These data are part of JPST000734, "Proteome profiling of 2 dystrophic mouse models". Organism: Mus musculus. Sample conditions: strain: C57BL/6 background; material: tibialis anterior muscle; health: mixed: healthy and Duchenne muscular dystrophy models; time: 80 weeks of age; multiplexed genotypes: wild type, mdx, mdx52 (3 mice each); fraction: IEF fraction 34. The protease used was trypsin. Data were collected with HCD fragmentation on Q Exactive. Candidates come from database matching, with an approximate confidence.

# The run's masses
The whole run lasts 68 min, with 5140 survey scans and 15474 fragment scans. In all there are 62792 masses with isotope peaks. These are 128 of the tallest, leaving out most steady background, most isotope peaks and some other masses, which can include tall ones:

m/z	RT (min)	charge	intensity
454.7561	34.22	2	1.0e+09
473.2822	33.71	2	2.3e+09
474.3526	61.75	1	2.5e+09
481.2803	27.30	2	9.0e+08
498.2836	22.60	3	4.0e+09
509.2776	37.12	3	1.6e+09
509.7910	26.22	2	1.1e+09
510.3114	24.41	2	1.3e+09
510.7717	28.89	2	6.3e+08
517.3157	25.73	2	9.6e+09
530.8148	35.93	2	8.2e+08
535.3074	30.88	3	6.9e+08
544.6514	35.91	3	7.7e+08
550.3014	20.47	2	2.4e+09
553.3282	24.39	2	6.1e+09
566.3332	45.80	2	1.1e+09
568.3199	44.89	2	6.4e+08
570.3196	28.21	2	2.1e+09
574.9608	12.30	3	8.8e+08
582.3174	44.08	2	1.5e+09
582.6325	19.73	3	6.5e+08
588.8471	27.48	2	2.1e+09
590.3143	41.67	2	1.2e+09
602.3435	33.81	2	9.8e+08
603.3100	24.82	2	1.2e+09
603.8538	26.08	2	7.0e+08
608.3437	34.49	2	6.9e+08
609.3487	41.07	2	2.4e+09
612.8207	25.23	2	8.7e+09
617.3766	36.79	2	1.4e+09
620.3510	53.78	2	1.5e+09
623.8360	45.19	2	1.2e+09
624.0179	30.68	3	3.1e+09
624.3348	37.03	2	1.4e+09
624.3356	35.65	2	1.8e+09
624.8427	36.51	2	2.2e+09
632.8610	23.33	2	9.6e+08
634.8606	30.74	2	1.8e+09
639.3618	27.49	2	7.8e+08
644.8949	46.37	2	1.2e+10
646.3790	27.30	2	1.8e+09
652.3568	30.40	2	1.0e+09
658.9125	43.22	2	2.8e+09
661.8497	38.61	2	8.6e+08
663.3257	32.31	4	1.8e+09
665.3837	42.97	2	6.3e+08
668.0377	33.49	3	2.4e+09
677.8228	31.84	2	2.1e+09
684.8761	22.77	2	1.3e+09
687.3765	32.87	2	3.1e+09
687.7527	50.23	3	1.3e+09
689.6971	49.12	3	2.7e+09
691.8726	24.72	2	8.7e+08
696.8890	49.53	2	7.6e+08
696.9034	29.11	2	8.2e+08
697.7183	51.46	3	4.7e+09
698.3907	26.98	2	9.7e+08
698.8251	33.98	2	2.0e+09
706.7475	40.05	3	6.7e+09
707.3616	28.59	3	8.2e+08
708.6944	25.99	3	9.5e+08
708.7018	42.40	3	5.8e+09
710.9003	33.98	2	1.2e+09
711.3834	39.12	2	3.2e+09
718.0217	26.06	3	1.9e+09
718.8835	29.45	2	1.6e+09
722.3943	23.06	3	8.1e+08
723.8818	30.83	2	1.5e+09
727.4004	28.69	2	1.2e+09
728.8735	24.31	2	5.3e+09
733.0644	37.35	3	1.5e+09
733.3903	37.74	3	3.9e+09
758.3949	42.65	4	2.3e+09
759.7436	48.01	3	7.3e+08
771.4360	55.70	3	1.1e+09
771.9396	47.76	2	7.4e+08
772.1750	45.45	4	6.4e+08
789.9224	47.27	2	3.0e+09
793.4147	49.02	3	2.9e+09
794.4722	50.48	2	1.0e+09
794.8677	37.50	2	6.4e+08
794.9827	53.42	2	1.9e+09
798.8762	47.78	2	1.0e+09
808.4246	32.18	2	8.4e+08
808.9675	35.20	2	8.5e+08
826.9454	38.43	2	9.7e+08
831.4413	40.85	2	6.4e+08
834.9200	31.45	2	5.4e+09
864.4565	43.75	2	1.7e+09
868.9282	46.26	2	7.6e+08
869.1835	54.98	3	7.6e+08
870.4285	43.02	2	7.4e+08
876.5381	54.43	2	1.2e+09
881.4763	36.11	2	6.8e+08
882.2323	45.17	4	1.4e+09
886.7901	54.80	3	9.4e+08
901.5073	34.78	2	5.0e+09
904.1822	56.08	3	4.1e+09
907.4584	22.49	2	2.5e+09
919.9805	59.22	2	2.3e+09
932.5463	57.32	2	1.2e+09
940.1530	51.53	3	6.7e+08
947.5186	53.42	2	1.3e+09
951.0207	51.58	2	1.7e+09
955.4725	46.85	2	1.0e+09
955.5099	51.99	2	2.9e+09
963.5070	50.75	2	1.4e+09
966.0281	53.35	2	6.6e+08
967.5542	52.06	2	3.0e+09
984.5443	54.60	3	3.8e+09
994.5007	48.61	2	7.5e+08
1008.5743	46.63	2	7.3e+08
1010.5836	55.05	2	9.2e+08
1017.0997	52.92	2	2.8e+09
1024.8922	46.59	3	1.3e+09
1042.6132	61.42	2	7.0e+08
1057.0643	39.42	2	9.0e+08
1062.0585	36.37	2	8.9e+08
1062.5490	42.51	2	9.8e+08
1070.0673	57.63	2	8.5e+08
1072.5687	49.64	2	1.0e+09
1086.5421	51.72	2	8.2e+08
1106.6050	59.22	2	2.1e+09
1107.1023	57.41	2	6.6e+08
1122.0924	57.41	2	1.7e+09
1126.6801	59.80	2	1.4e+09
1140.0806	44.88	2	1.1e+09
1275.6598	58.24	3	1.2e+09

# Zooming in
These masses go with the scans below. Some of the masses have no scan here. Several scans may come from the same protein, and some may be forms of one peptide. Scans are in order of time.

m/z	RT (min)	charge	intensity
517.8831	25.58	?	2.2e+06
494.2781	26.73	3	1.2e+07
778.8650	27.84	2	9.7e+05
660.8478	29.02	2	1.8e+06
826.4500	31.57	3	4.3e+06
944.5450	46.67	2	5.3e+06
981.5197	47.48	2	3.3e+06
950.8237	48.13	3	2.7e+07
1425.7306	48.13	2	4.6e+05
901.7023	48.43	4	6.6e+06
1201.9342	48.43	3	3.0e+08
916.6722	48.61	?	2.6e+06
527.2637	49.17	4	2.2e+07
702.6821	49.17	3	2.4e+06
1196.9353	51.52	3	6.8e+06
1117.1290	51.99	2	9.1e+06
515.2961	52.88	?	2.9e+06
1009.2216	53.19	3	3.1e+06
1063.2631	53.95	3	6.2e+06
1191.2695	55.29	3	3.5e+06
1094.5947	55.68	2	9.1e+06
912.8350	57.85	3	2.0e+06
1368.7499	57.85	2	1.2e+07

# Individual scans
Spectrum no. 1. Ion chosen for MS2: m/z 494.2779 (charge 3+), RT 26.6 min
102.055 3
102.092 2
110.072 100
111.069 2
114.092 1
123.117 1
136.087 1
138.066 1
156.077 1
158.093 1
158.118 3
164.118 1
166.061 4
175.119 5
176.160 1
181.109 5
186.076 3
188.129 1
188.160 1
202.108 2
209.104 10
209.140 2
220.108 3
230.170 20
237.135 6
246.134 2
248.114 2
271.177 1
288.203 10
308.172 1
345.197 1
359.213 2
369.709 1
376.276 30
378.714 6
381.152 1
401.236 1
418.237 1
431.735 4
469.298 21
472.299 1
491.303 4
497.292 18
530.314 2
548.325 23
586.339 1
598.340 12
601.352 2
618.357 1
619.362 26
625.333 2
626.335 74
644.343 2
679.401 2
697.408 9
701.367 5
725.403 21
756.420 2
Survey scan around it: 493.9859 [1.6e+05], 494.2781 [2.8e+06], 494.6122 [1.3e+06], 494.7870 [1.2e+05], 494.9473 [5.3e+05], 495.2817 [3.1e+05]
Top hit: (+229.16)-D(-18.01)GIEVHAGDK(+229.16)
Certainty: favoured
Fragment annotation: immonium H (110.07); b4 (626.34); y1 (376.28); y4 (619.36); y3 (548.33); a3 (469.30); b5 (725.40); cleaved tag (230.17); b3 (497.29); a4 (598.34); HA internal (209.10); a5 (697.41); y5^2+ (378.71); VH internal (237.14); HA-CO internal (181.11); y2 (491.30); b6^2+ (431.74); immonium E (102.06); y4-H2O (601.35); y5 (756.42); y3-H2O (530.31); VH-CO internal (209.14); y5-H2O^2+ (369.71); HAGD internal (381.15); VHA internal (308.17)

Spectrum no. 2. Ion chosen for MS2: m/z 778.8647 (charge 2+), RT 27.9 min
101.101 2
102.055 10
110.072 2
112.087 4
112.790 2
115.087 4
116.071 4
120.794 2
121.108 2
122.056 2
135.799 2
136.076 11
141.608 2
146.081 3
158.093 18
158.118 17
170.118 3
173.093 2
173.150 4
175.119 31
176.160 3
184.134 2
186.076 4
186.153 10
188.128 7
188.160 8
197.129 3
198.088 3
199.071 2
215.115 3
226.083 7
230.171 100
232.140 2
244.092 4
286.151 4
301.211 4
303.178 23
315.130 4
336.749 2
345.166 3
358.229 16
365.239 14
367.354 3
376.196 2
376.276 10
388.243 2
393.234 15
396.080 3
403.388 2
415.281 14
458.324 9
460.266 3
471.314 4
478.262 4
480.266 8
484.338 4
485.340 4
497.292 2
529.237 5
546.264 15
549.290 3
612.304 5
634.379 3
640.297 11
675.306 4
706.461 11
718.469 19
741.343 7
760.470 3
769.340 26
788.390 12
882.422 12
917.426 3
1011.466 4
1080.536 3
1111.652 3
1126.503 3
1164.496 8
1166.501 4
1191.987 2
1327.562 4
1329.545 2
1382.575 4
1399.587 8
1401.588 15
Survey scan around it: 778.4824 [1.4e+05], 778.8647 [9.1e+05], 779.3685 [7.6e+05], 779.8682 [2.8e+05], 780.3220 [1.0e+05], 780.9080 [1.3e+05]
Top hit: (+229.16)-YSC(+57.02)EIENEAGR
Certainty: secure
Fragment annotation: cleaved tag (230.17); y1 (175.12); b4 (769.34); y3 (303.18); y1-NH3 (158.09); b1 (393.23); y5 (546.26); a1 (365.24); y7 (788.39); b5 (882.42); b3 (640.30); immonium Y (136.08); immonium E (102.06); y10 (1164.50); b2 (480.27); a4 (741.34); y5-NH3 (529.24); a3 (612.30); y6 (675.31); immonium R-NH3 (112.09); y3-NH3 (286.15); b6 (1011.47); NEA internal (315.13); y8 (917.43); y2-NH3 (215.12); y2 (232.14)

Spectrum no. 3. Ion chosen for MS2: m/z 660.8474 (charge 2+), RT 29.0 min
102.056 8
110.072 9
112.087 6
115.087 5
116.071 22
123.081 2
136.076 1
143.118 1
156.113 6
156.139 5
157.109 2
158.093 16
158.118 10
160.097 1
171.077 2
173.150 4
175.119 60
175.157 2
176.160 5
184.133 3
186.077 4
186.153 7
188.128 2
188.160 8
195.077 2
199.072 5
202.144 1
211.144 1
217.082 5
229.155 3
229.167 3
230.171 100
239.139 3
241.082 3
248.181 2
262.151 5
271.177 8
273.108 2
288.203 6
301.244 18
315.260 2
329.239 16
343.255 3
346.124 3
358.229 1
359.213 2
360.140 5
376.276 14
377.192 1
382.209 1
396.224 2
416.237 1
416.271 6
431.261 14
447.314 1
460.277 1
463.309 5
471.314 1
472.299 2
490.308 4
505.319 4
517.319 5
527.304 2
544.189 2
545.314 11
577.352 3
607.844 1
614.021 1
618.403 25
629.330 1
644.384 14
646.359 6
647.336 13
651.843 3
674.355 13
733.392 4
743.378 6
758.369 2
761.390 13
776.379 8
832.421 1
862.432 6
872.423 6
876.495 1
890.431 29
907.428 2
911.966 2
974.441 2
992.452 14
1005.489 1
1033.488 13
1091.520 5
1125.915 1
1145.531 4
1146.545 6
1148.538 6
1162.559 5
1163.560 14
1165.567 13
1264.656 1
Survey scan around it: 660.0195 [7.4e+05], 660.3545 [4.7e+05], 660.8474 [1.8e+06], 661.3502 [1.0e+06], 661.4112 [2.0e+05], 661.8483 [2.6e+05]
Top hit: (+229.16)-VSEESEE(+14.02)LR
Certainty: probable
Fragment annotation: cleaved tag (230.17); y1 (175.12); b6 (890.43); a1 (301.24); b1 (329.24); y1-NH3 (158.09); y8 (992.45); y3 (431.26); b4 (674.36); b5 (761.39); b7 (1033.49); y5 (647.34); b3 (545.31); immonium E (102.06); y6 (776.38); y2-NH3 (271.18); a6 (862.43); y2 (288.20); b6-H2O (872.42); immonium R-NH3 (112.09); a4 (646.36); b5-H2O (743.38); b2 (416.27); SEE(+14.02) internal (360.14); a3 (517.32); a5 (733.39); SEE internal (346.12); p-H2O^2+ (651.84); b3-H2O (527.30); y1-H2O (157.11); y6-H2O (758.37); y8-H2O (974.44); a7 (1005.49); y5-H2O (629.33)

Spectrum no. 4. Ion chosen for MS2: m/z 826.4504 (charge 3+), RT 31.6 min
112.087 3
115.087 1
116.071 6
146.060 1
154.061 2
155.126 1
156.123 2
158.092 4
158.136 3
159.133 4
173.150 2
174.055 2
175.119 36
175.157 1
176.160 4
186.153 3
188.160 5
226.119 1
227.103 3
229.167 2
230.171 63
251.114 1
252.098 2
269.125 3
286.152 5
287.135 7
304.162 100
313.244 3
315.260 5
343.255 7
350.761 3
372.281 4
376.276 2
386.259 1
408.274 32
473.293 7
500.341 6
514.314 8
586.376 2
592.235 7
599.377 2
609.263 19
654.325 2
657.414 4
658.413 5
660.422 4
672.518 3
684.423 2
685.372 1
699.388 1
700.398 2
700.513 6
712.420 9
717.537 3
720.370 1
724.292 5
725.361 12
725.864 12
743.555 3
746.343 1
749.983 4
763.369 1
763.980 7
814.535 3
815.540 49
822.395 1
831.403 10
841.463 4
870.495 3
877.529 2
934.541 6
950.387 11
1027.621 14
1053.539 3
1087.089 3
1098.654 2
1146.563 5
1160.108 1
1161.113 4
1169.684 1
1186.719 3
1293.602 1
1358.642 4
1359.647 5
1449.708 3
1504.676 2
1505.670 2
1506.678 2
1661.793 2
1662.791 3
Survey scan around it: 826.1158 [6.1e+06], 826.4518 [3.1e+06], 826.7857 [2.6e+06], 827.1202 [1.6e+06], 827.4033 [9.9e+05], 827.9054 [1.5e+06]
Top hit: none found

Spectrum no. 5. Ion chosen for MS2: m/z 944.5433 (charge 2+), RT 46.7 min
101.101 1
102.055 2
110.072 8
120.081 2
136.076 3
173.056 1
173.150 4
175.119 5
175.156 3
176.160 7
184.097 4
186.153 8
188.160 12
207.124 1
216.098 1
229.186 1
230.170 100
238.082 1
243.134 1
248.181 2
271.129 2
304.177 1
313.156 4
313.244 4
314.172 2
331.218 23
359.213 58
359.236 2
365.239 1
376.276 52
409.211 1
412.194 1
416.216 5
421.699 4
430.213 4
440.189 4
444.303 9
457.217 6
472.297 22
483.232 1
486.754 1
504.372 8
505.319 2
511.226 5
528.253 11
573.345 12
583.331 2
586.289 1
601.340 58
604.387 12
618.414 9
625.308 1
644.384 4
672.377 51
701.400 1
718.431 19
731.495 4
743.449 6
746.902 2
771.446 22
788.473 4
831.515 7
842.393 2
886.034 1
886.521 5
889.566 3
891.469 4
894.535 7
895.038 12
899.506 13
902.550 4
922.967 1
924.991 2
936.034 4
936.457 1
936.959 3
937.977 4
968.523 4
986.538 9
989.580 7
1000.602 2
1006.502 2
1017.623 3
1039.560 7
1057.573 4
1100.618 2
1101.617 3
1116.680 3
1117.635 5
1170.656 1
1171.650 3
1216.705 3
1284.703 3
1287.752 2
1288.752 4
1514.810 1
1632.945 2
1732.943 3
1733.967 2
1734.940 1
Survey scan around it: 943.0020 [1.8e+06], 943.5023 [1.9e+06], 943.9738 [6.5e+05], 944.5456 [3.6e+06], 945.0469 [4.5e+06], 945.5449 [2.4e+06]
Top hit: (+229.16)-ELEAVQSAINK(+100.02)K(+229.16)
Certainty: probable
Fragment annotation: cleaved tag (230.17); b3 (601.34); b1 (359.21); y1 (376.28); b4 (672.38); a1 (331.22); b2 (472.30); b5 (771.45); y3 (718.43); b6 (899.51); a3 (573.35); y2 (604.39); a2 (444.30); b7 (986.54); y6 (989.58); y4 (831.52); b8-H2O (1039.56); a5 (743.45); y7 (1117.64); y9^2+ (644.38); b8 (1057.57); b7-H2O (968.52); p-NH3^2+ (936.03); y5 (902.55); y8 (1216.71); b10 (1284.70); y9 (1287.75); y7-NH3 (1100.62); b3-H2O (583.33); immonium E (102.06); LEA internal (314.17); y3-NH3 (701.40); b9 (1170.66); LE internal (243.13); QS internal (216.10)

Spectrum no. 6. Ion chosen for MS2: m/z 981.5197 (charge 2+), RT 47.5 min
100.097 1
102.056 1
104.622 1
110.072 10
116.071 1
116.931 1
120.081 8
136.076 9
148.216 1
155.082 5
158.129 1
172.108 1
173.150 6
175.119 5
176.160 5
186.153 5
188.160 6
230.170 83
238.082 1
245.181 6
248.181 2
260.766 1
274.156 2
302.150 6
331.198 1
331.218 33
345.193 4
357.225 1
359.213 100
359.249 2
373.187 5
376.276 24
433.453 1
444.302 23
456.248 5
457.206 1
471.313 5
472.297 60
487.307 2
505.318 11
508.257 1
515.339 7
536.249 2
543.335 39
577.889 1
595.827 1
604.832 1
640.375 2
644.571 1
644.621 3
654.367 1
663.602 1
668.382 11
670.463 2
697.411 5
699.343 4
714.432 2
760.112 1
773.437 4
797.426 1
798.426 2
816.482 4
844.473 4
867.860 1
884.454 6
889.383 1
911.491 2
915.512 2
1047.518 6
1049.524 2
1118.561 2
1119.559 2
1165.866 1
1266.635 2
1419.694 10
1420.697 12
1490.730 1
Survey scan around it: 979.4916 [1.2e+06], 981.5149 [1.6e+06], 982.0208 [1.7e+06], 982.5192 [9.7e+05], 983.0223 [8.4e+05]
Top hit: (+229.16)-EIAPGFAYSEYEK(+229.16)
Certainty: secure
Fragment annotation: b1 (359.21); cleaved tag (230.17); b2 (472.30); b3 (543.34); a1 (331.22); y1 (376.28); a2 (444.30); y10 13C (1420.70); y3 (668.38); y2 (505.32); y10 (1419.69); immonium Y (136.08); immonium F (120.08); a3 (515.34); y6 (1047.52); y5 (884.45); PGF internal (302.15); APGF internal (373.19); PG internal (155.08); b5 (697.41); a6 (816.48); b6 (844.47); y1-NH3 (359.25); b7 (915.51); y2-H2O (487.31); y7 (1118.56); PGFAY internal (536.25); y11 (1490.73); y4 (797.43); immonium E (102.06)

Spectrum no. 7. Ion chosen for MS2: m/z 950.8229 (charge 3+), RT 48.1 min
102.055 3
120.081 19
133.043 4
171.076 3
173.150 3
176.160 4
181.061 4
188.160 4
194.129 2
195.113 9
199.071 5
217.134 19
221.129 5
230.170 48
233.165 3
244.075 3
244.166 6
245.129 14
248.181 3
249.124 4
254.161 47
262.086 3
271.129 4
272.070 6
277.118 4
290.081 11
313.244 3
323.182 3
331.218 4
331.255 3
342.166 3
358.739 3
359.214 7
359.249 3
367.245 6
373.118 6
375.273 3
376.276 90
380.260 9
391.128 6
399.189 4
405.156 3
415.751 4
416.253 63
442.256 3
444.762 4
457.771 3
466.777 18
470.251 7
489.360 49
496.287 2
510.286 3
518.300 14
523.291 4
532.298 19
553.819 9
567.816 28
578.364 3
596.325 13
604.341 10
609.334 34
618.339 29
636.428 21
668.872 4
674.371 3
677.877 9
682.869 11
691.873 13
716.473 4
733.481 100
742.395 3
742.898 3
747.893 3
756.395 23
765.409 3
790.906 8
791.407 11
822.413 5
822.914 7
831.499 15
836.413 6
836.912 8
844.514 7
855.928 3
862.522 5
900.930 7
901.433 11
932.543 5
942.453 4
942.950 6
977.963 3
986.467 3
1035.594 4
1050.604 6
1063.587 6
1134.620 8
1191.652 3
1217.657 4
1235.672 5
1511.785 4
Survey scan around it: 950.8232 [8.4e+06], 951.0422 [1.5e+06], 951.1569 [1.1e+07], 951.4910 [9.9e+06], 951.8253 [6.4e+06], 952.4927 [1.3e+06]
Top hit: (+229.16)-EK(+229.16)DTMATFEC(+57.02)ETSEPFIK(+229.16)
Certainty: secure
Fragment annotation: y4 (733.48); y1 (376.28); b3^2+ (416.25); y2 (489.36); cleaved tag (230.17); b7-H2O^2+ (609.33); b7^2+ (618.34); b6^2+ (567.82); b9^2+ (756.40); y3 (636.43); PF-CO internal (217.13); b5^2+ (532.30); immonium F (120.08); b4^2+ (466.78); b3 (831.50); PF internal (245.13); b8^2+ (691.87); b8-H2O^2+ (682.87); b11^2+ 13C (901.43); EC(+57.02) internal (290.08); b10^2+ 13C (836.91); b6 (1134.62); b11^2+ (900.93); b1 (359.21); y5-H2O (844.51); b12-NH3^2+ (942.95); y7 (1050.60); b10^2+ (836.41); y4^2+ (367.25); EC(+57.02)-H2O internal (272.07); b5 (1063.59); C(+57.02)ET internal (391.13); C(+57.02)ET-H2O internal (373.12); b4 (932.54); b7 (1235.67); y5 (862.52); TF-CO internal (221.13); FE internal (277.12); immonium C(cam) (133.04); b9 (1511.79); b12-H2O^2+ (942.45); b2 (716.47); b5-H2O^2+ (523.29); a1 (331.22); b7-H2O (1217.66); TF internal (249.12); a5 (1035.59); EC(+57.02)-CO internal (262.09); b13-NH3^2+ (986.47); b4-H2O^2+ (457.77); y1-NH3 (359.25); immonium E (102.06); b2^2+ (358.74)

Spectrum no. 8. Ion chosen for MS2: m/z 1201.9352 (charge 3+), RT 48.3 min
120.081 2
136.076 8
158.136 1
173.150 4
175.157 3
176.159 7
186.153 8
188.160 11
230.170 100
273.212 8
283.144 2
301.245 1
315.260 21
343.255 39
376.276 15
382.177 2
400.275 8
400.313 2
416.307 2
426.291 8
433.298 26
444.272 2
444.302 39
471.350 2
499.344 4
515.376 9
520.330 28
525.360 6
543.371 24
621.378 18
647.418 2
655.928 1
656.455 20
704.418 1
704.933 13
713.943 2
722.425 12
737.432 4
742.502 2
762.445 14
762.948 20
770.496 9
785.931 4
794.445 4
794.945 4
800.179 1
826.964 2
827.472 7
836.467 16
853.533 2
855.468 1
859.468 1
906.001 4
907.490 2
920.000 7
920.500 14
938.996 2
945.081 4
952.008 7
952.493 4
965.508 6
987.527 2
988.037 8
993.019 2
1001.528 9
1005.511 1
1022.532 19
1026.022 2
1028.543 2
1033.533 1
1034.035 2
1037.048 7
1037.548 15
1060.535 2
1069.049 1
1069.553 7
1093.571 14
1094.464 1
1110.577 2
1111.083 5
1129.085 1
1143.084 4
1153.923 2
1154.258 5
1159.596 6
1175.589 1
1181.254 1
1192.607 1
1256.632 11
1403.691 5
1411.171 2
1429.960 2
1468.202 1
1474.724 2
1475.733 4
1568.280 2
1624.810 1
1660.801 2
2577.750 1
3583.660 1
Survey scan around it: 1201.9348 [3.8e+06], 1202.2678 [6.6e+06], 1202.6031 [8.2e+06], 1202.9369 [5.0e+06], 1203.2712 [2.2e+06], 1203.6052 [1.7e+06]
Top hit: (+229.16)-LTVLNM(+15.99)M(+15.99)K(+229.16)DDEGEYAFYAGENTTSGK(+229.16)
Certainty: secure
Fragment annotation: cleaved tag (230.17); b2 (444.30); b1 (343.26); y3 (520.33); y2 (433.30); b3 (543.37); a1 (315.26); b4 (656.46); y8 (1022.53); y4 (621.38); y6 (836.47); y1 (376.28); y9 (1093.57); y5 (722.43); y10 (1256.63); b5 (770.50); a3 (515.38); b2-H2O (426.29); immonium Y (136.08); b3-H2O (525.36); y7 (965.51); y11 (1403.69); YAF internal (382.18); b6-CH4SO (853.53); a5 (742.50); a2 (416.31); immonium F (120.08); y5-H2O (704.42); y8-NH3 (1005.51)

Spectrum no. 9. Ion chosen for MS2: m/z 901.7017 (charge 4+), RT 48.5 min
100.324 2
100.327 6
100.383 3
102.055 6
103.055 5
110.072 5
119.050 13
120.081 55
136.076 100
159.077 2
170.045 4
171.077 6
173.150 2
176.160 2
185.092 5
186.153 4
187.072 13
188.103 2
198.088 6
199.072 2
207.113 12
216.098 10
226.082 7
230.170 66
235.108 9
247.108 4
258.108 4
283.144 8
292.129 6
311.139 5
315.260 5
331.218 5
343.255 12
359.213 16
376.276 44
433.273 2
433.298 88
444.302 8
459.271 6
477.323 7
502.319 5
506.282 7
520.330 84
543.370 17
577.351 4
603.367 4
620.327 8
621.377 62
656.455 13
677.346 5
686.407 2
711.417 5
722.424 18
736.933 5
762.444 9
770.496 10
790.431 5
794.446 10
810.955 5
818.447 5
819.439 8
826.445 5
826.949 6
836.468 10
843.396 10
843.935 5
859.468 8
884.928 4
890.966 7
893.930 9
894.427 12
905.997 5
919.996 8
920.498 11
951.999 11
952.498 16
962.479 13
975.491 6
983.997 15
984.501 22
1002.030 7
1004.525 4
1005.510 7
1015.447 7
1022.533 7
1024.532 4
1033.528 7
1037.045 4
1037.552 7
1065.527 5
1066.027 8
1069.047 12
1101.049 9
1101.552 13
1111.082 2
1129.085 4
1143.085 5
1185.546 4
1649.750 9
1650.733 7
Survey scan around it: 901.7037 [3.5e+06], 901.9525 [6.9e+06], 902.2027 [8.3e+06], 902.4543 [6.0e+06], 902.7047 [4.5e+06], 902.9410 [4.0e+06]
Same neutral mass as scan 8, at another charge and at about the same time. Shared peaks include scan 8's b5, y1, y2, y3, y4, y5, y6 and y8.
Top hit: (+229.16)-LTVLNM(+15.99)M(+15.99)K(+229.16)DDEGEYAFYAGENTTSGK(+229.16)
Certainty: secure
Fragment annotation: immonium Y (136.08); y2 (433.30); y3 (520.33); cleaved tag (230.17); y4 (621.38); immonium F (120.08); y1 (376.28); b13^2+ 13C (984.50); y5 (722.42); b3 (543.37); b13^2+ (984.00); b15^2+ 13C (1101.55); EG internal (187.07); b4 (656.46); YA-CO internal (207.11); b1 (343.26); y6 (836.47); NT internal (216.10); b5 (770.50); YA internal (235.11); b15^2+ (1101.05); b2 (444.30); b14^2+ 13C (1066.03); FY-CO internal (283.14); y6-NH3 (819.44); M(+15.99)K(+229.16)D internal (620.33); y8-NH3 (1005.51); y8 (1022.53); b11^2+ (890.97); immonium E (102.06); NT-H2O internal (198.09); YAG internal (292.13); b13-NH3^2+ (975.49); b10^2+ 13C (826.95); b14^2+ (1065.53); b10^2+ (826.45); b8^2+ (711.42); a1 (315.26); FY internal (311.14); y3-H2O (502.32); y8-H2O (1004.53); AGE internal (258.11); y4-H2O (603.37); NT-CO internal (188.10); EG-CO internal (159.08)

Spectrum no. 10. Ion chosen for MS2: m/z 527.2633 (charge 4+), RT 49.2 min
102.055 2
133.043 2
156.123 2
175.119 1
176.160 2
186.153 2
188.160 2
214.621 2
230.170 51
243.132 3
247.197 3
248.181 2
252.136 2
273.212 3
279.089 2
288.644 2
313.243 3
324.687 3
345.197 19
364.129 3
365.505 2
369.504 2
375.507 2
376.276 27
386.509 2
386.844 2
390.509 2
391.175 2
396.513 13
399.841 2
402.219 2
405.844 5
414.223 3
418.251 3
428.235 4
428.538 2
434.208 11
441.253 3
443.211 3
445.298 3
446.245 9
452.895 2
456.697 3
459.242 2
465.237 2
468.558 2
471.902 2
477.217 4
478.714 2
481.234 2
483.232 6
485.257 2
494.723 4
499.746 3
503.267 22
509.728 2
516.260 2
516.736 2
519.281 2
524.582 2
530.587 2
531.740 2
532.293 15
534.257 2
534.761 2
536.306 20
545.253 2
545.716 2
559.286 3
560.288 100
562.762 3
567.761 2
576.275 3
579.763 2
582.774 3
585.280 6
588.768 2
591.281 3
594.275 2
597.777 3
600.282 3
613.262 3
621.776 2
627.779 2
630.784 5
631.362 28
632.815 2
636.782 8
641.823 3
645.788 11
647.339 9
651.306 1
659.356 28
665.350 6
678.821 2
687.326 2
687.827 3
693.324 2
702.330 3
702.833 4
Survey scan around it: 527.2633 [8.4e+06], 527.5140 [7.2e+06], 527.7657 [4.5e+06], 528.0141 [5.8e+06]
Top hit: (+229.16)-DTGGVLGTSC(+57.02)ILEC(+57.02)K(+229.16) with a calcium ion in place of two protons (+37.947 Da); the site is not settled
Certainty: probable
Fragment annotation: b4 (560.29); cleaved tag (230.17); b5 (659.36); a5 (631.36); y1 (376.28); b3 (503.27); y2 (536.31); b1 (345.20); a4 (532.29); b2 (446.25); y8-NH3^2+ (630.78); b2-H2O (428.24); a2 (418.25); immonium C(cam) (133.04); y7-H2O^2+ (579.76); y7^2+ (588.77); y5^2+ (465.24); b3-H2O (485.26); y2-NH3 (519.28); y6^2+ (545.25)

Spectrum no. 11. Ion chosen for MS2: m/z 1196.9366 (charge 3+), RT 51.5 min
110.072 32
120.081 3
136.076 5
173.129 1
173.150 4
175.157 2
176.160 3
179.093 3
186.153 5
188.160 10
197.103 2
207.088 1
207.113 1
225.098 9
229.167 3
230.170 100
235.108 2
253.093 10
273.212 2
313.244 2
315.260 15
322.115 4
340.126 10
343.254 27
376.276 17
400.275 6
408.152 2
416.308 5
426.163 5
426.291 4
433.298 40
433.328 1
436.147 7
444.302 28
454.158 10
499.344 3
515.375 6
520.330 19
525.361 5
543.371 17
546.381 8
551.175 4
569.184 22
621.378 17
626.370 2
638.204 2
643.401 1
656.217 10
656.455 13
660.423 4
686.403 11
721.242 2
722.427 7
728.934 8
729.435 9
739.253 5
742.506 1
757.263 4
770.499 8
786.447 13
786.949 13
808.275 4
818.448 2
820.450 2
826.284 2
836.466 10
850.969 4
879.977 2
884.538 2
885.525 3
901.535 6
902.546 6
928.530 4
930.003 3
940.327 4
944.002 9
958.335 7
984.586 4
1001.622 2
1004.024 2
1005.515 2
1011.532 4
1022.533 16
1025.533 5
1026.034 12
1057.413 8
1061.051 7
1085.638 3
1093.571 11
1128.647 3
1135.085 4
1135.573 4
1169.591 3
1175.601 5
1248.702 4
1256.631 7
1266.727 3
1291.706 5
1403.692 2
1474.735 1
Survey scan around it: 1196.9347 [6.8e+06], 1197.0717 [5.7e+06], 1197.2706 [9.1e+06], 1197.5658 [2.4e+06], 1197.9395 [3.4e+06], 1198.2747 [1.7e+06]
Top hit: (+229.16)-LTVLNMM(+15.99)K(+229.16)DDEGEYAFYAGENTTSGK(+229.16) with an M+1 precursor
Certainty: probable
Runners-up: (+229.16)-LTVLNM(+15.99)MK(+229.16)DDEGEYAFYAGENTTSGK(+229.16) with an M+1 precursor (outside chance)
Same sequence; the site is what is uncertain.
Fragment annotation for the first candidate: cleaved tag (230.17); y2 (433.30); b2 (444.30); b1 (343.25); y3 (520.33); y4 (621.38); y1 (376.28); b3 (543.37); y8 (1022.53); a1 (315.26); b4 (656.46); y9 (1093.57); y6 (836.47); b5 (770.50); y5 (722.43); y10 (1256.63); b6 13C (902.55); a3 (515.38); b6 (901.54); b3-H2O (525.36); a2 (416.31); immonium Y (136.08); b2-H2O (426.29); immonium F (120.08); y8-NH3 (1005.52); y11 (1403.69); b10^2+ (818.45); y12 (1474.74); a5 (742.51)

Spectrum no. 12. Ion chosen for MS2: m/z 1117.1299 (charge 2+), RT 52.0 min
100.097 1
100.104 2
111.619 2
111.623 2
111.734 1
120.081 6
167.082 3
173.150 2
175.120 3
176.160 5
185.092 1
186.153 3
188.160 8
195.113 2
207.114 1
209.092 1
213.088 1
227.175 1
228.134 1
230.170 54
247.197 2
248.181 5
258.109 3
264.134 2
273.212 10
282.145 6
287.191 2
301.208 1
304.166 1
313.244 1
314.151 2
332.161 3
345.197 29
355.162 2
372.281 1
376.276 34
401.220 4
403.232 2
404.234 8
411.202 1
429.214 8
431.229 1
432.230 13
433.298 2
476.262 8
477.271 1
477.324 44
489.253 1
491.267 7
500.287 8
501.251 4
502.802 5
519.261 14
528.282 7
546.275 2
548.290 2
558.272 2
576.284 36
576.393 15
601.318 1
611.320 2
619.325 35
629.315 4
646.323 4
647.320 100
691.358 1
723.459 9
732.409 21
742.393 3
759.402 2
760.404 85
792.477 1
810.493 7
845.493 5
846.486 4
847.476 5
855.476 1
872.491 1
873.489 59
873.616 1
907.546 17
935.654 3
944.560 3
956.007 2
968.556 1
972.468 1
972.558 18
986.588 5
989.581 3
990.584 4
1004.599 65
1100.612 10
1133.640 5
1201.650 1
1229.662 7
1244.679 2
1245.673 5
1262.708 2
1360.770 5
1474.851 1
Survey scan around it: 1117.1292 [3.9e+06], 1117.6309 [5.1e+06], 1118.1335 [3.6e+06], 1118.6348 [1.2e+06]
Top hit: (+229.16)-DSSGALIVQEPPSFVTK(+229.16)
Certainty: secure
Fragment annotation: b5 (647.32); b6 (760.40); y7 (1004.60); b7 (873.49); cleaved tag (230.17); y2 (477.32); b4 (576.28); a5 (619.33); y1 (376.28); b1 (345.20); a6 (732.41); b8 (972.56); y6 (907.55); y3 (576.39); b3 (519.26); b2 (432.23); b9 (1100.61); y4 (723.46); PPSF internal (429.21); a2 (404.23); b10 (1229.66); y5 (810.49); a3 (491.27); PPSFV internal (528.28); immonium F (120.08); PPS internal (282.15); a7 (845.49); y8 (1133.64); y7-H2O (986.59); y10 (1360.77); b5-H2O (629.32); b3-H2O (501.25); PSF internal (332.16); b6-H2O (742.39); QE internal (258.11); a8 (944.56); PS-H2O internal (167.08); PPS-H2O internal (264.13); PSF-H2O internal (314.15); PP internal (195.11); y9-NH3 (1244.68); a4 (548.29); b4-H2O (558.27); QEP internal (355.16); y5-H2O (792.48); LI internal (227.18); PSFV internal (431.23); b7-H2O (855.48); VQ internal (228.13); PS internal (185.09)

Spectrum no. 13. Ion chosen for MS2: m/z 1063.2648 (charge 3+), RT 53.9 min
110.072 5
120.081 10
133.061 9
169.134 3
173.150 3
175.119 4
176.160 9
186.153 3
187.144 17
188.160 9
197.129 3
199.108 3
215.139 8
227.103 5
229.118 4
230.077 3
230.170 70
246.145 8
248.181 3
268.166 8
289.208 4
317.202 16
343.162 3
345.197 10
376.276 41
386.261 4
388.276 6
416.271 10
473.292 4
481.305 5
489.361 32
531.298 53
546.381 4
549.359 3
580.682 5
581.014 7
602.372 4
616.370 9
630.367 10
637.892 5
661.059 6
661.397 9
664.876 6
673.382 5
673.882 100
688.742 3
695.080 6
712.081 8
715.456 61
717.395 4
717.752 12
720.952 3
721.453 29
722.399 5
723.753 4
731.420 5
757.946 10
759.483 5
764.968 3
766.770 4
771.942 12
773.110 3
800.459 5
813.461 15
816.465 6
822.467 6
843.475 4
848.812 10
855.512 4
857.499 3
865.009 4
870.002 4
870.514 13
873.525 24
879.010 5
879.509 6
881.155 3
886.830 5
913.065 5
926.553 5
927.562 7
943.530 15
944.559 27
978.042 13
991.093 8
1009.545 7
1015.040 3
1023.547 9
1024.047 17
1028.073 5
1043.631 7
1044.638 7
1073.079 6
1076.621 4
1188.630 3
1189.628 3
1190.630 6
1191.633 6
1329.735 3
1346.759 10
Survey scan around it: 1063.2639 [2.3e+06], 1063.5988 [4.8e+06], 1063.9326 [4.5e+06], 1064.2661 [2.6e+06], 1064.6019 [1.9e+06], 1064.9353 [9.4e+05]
Top hit: (+229.16)-SVDVTE(+14.02)K(+229.16)DPVTLEC(+57.02)VVAGTPELK(+229.16)
Certainty: probable
Fragment annotation: b8^2+ (673.88); cleaved tag (230.17); y4 (715.46); b3 (531.30); y1 (376.28); y2 (489.36); y7 (944.56); y6 (873.53); TL-CO internal (187.14); b14^2+ 13C (1024.05); b1 (317.20); b13^2+ (943.53); b11-H2O^2+ (813.46); b10^2+ (771.94); b2 (416.27); b8 (1346.76); b4 (630.37); b14^2+ (1023.55); b7^2+ (616.37); TL internal (215.14); y8 13C (1044.64); y8 (1043.63); b11^2+ (822.47); b15^2+ (1073.08); b12^2+ 13C (879.51); a2 (388.28); b8-H2O^2+ (664.88); PE internal (227.10); b5 (731.42); y7-H2O (926.55); b12^2+ (879.01); b12-H2O^2+ (870.00); a1 (289.21); y6-H2O (855.51); K(+229.16)D internal (473.29); a4 (602.37); TE(+14.02)K(+229.16)D internal (717.40); PV internal (197.13); b14-NH3^2+ (1015.04); PV-CO internal (169.13); b8-NH3 (1329.74); TP internal (199.11)

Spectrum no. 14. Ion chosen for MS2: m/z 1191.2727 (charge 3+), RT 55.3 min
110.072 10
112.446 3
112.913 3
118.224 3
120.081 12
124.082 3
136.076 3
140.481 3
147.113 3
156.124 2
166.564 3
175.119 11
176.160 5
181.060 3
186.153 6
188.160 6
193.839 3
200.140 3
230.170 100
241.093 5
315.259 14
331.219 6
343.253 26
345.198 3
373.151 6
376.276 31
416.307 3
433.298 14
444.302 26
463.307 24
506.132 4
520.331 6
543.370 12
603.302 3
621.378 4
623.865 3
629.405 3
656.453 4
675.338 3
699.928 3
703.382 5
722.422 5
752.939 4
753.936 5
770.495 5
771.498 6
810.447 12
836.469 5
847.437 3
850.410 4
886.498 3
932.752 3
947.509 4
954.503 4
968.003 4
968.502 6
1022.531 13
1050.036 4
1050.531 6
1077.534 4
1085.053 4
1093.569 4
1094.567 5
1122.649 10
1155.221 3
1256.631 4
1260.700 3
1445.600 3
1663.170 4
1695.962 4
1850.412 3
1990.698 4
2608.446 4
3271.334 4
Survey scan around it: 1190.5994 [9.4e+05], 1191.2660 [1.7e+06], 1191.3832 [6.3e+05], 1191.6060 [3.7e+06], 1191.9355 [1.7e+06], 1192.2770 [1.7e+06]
Against scan 9, this peptide measures about 31.98 Da lighter. Recurring here: scan 9's b5, y1, y2, y3, y4, y5, y6 and y8. Shifted by that mass, divided by the ion's charge: that scan's b10^2+ to 810.45, b13^2+ to 968.00, b15^2+ to 1085.05.
Top hit: (+229.16)-LTVLNMMK(+229.16)DDEGEYAFYAGENTTSGK(+229.16)
Certainty: secure
Fragment annotation: cleaved tag (230.17); y1 (376.28); b1 (343.25); b2 (444.30); y2 (433.30); a1 (315.26); y8 (1022.53); immonium F (120.08); b3 (543.37); b10^2+ (810.45); y3 (520.33); b13^2+ 13C (968.50); y9 13C (1094.57); y5 (722.42); y6 (836.47); b5 (770.50); b4 (656.45); y10 (1256.63); b9^2+ (752.94); y4 (621.38); y9 (1093.57); y7-H2O (947.51); b13^2+ (968.00); b15^2+ (1085.05); immonium Y (136.08); a2 (416.31)

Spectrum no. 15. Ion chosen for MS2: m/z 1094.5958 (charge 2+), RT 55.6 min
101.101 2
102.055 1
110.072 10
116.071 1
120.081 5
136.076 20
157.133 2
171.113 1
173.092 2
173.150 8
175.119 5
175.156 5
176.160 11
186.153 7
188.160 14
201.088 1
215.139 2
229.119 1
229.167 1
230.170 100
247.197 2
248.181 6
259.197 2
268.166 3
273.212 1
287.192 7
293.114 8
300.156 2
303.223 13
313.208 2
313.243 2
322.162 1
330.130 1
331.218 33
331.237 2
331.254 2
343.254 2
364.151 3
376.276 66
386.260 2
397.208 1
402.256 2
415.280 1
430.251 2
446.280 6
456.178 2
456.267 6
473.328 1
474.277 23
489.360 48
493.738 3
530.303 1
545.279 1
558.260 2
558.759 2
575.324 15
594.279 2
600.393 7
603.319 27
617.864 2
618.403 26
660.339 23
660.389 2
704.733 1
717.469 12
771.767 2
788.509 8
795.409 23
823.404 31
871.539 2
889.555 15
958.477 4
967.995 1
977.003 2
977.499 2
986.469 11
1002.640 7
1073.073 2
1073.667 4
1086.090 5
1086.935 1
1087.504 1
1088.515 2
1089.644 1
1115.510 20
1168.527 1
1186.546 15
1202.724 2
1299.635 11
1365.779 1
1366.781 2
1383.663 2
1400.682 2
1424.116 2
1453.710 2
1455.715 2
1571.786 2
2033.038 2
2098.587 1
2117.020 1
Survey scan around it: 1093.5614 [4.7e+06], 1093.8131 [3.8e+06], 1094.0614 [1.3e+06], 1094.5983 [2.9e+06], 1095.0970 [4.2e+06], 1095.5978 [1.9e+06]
Top hit: (+229.16)-TE(+14.02)EGYYEAITAVELK(+229.16)
Certainty: probable
Fragment annotation: cleaved tag (230.17); y1 (376.28); y2 (489.36); b1 (331.22); b5 (823.40); b3 (603.32); y3 (618.40); b4 (660.34); a5 (795.41); b2 (474.28); immonium Y (136.08); b7 (1115.51); a3 (575.32); y6 (889.56); b8 (1186.55); a1 (303.22); y4 (717.47); b9 (1299.64); b6 (986.47); y5 (788.51); YE internal (293.11); y7 (1002.64); y3-H2O (600.39); b2-H2O (456.27); a2 (446.28); p-NH3^2+ (1086.09); a6 (958.48); YEA internal (364.15); IT internal (215.14); TA internal (173.09); b11-H2O (1453.71); b10 (1400.68); y9 (1202.72); y6-H2O (871.54); AVE internal (300.16); YYE internal (456.18); y10 13C (1366.78); y10 (1365.78); VE internal (229.12); b8-H2O (1168.53); immonium E (102.06); E(+14.02)EG internal (330.13); AV internal (171.11); EA internal (201.09)

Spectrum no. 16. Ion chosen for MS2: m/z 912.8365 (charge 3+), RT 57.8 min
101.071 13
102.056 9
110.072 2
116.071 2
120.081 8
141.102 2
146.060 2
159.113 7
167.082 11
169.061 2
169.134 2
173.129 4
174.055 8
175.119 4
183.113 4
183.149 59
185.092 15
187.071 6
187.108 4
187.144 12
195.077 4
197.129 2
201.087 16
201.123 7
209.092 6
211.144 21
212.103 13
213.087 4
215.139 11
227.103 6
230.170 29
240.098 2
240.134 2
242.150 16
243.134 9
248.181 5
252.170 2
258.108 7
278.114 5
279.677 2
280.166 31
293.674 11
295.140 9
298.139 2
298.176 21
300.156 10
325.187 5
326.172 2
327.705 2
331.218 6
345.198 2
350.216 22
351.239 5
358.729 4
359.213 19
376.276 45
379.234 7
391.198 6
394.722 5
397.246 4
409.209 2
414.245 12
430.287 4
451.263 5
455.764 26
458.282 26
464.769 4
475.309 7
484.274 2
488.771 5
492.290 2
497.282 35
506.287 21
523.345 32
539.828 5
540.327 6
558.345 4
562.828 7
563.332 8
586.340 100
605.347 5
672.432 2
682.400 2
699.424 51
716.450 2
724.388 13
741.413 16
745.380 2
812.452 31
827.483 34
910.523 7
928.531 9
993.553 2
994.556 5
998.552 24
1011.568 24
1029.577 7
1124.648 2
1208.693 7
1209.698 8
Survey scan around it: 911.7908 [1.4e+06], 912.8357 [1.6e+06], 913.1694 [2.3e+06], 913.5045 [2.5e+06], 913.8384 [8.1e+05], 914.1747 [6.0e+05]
Top hit: (+229.16)-EVQLQTTIEGAEPISVAW(+31.99)FK(+229.16)
Certainty: probable
Fragment annotation: b3 (586.34); PI-CO internal (183.15); b4 (699.42); y1 (376.28); b5 (827.48); y2 (523.35); y4 (812.45); PIS-H2O internal (280.17); cleaved tag (230.17); b2 (458.28); y6 (998.55); b7-H2O (1011.57); PIS internal (298.18); PI internal (211.14); b1 (359.21); y3 (741.41); AE internal (201.09); QL internal (242.15); y3-NH3 (724.39); immonium Q (101.07); TI-CO internal (187.14); TI internal (215.14); IEG internal (300.16); IE internal (243.13); b6 (928.53); immonium E (102.06); immonium F (120.08); y8 13C (1209.70); EGA internal (258.11); SV-CO internal (159.11); y8 (1208.69); b6-H2O (910.52); b7 (1029.58); IS internal (201.12); EG internal (187.07); a1 (331.22); EP-H2O internal (209.09); EP internal (227.10); IS-H2O internal (183.11); SV internal (187.11); PISV internal (397.25); a3 (558.35); a2 (430.29); IS-CO internal (173.13); EGA-H2O internal (240.10); TI-H2O internal (197.13); b4-NH3 (682.40); AEP internal (298.14); EG-H2O internal (169.06); b8-H2O (1124.65)

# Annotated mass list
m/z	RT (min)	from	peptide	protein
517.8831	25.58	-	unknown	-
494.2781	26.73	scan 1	(+229.16)-D(-18.01)GIEVHAGDK(+229.16) (uncertain)	Ttn, if the peptide is right
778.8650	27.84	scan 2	(+229.16)-YSC(+57.02)EIENEAGR	Ttn
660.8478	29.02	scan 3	(+229.16)-VSEESEE(+14.02)LR	Ttn
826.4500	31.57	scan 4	unknown	-
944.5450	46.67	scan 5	(+229.16)-ELEAVQSAINK(+100.02)K(+229.16)	Ttn
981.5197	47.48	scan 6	(+229.16)-EIAPGFAYSEYEK(+229.16)	Ttn
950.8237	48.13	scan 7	(+229.16)-EK(+229.16)DTMATFEC(+57.02)ETSEPFIK(+229.16)	Ttn
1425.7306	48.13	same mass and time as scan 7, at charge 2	(+229.16)-EK(+229.16)DTMATFEC(+57.02)ETSEPFIK(+229.16)	Ttn
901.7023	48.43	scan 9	(+229.16)-LTVLNM(+15.99)M(+15.99)K(+229.16)DDEGEYAFYAGENTTSGK(+229.16)	Ttn
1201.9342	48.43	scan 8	(+229.16)-LTVLNM(+15.99)M(+15.99)K(+229.16)DDEGEYAFYAGENTTSGK(+229.16)	Ttn
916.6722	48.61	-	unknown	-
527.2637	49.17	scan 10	(+229.16)-DTGGVLGTSC(+57.02)ILEC(+57.02)K(+229.16) with a calcium ion in place of two protons (+37.947 Da) (unlocalised)	Ttn
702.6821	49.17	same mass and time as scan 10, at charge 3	(+229.16)-DTGGVLGTSC(+57.02)ILEC(+57.02)K(+229.16) with a calcium ion in place of two protons (+37.947 Da); the site is not settled	Ttn
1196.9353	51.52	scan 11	(+229.16)-LTVLNMM(+15.99)K(+229.16)DDEGEYAFYAGENTTSGK(+229.16) with an M+1 precursor (site uncertain)	Ttn
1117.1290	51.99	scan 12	(+229.16)-DSSGALIVQEPPSFVTK(+229.16)	Ttn
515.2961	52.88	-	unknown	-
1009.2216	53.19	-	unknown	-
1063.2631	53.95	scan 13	(+229.16)-SVDVTE(+14.02)K(+229.16)DPVTLEC(+57.02)VVAGTPELK(+229.16)	Ttn
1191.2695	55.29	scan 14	(+229.16)-LTVLNMMK(+229.16)DDEGEYAFYAGENTTSGK(+229.16)	Ttn
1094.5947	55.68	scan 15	(+229.16)-TE(+14.02)EGYYEAITAVELK(+229.16)	Ttn
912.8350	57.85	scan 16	(+229.16)-EVQLQTTIEGAEPISVAW(+31.99)FK(+229.16)	Ttn
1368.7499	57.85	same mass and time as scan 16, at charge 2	(+229.16)-EVQLQTTIEGAEPISVAW(+31.99)FK(+229.16)	Ttn

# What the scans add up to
- Scans 2, 3, 5, 6, 7, 8, 9, 10, 11, 12, 13, 14, 15 and 16: 11 peptides of Titin (Ttn, A2ASS6). These scans cover residues 1206-1218, 1996-2004, 2011-2025, 2193-2210, 2595-2620, 4537-4548, 5083-5099, 6037-6059, 6696-6710, 6944-6954 and 8396-8415 of its 35213 residues. Scan 1 may belong here too.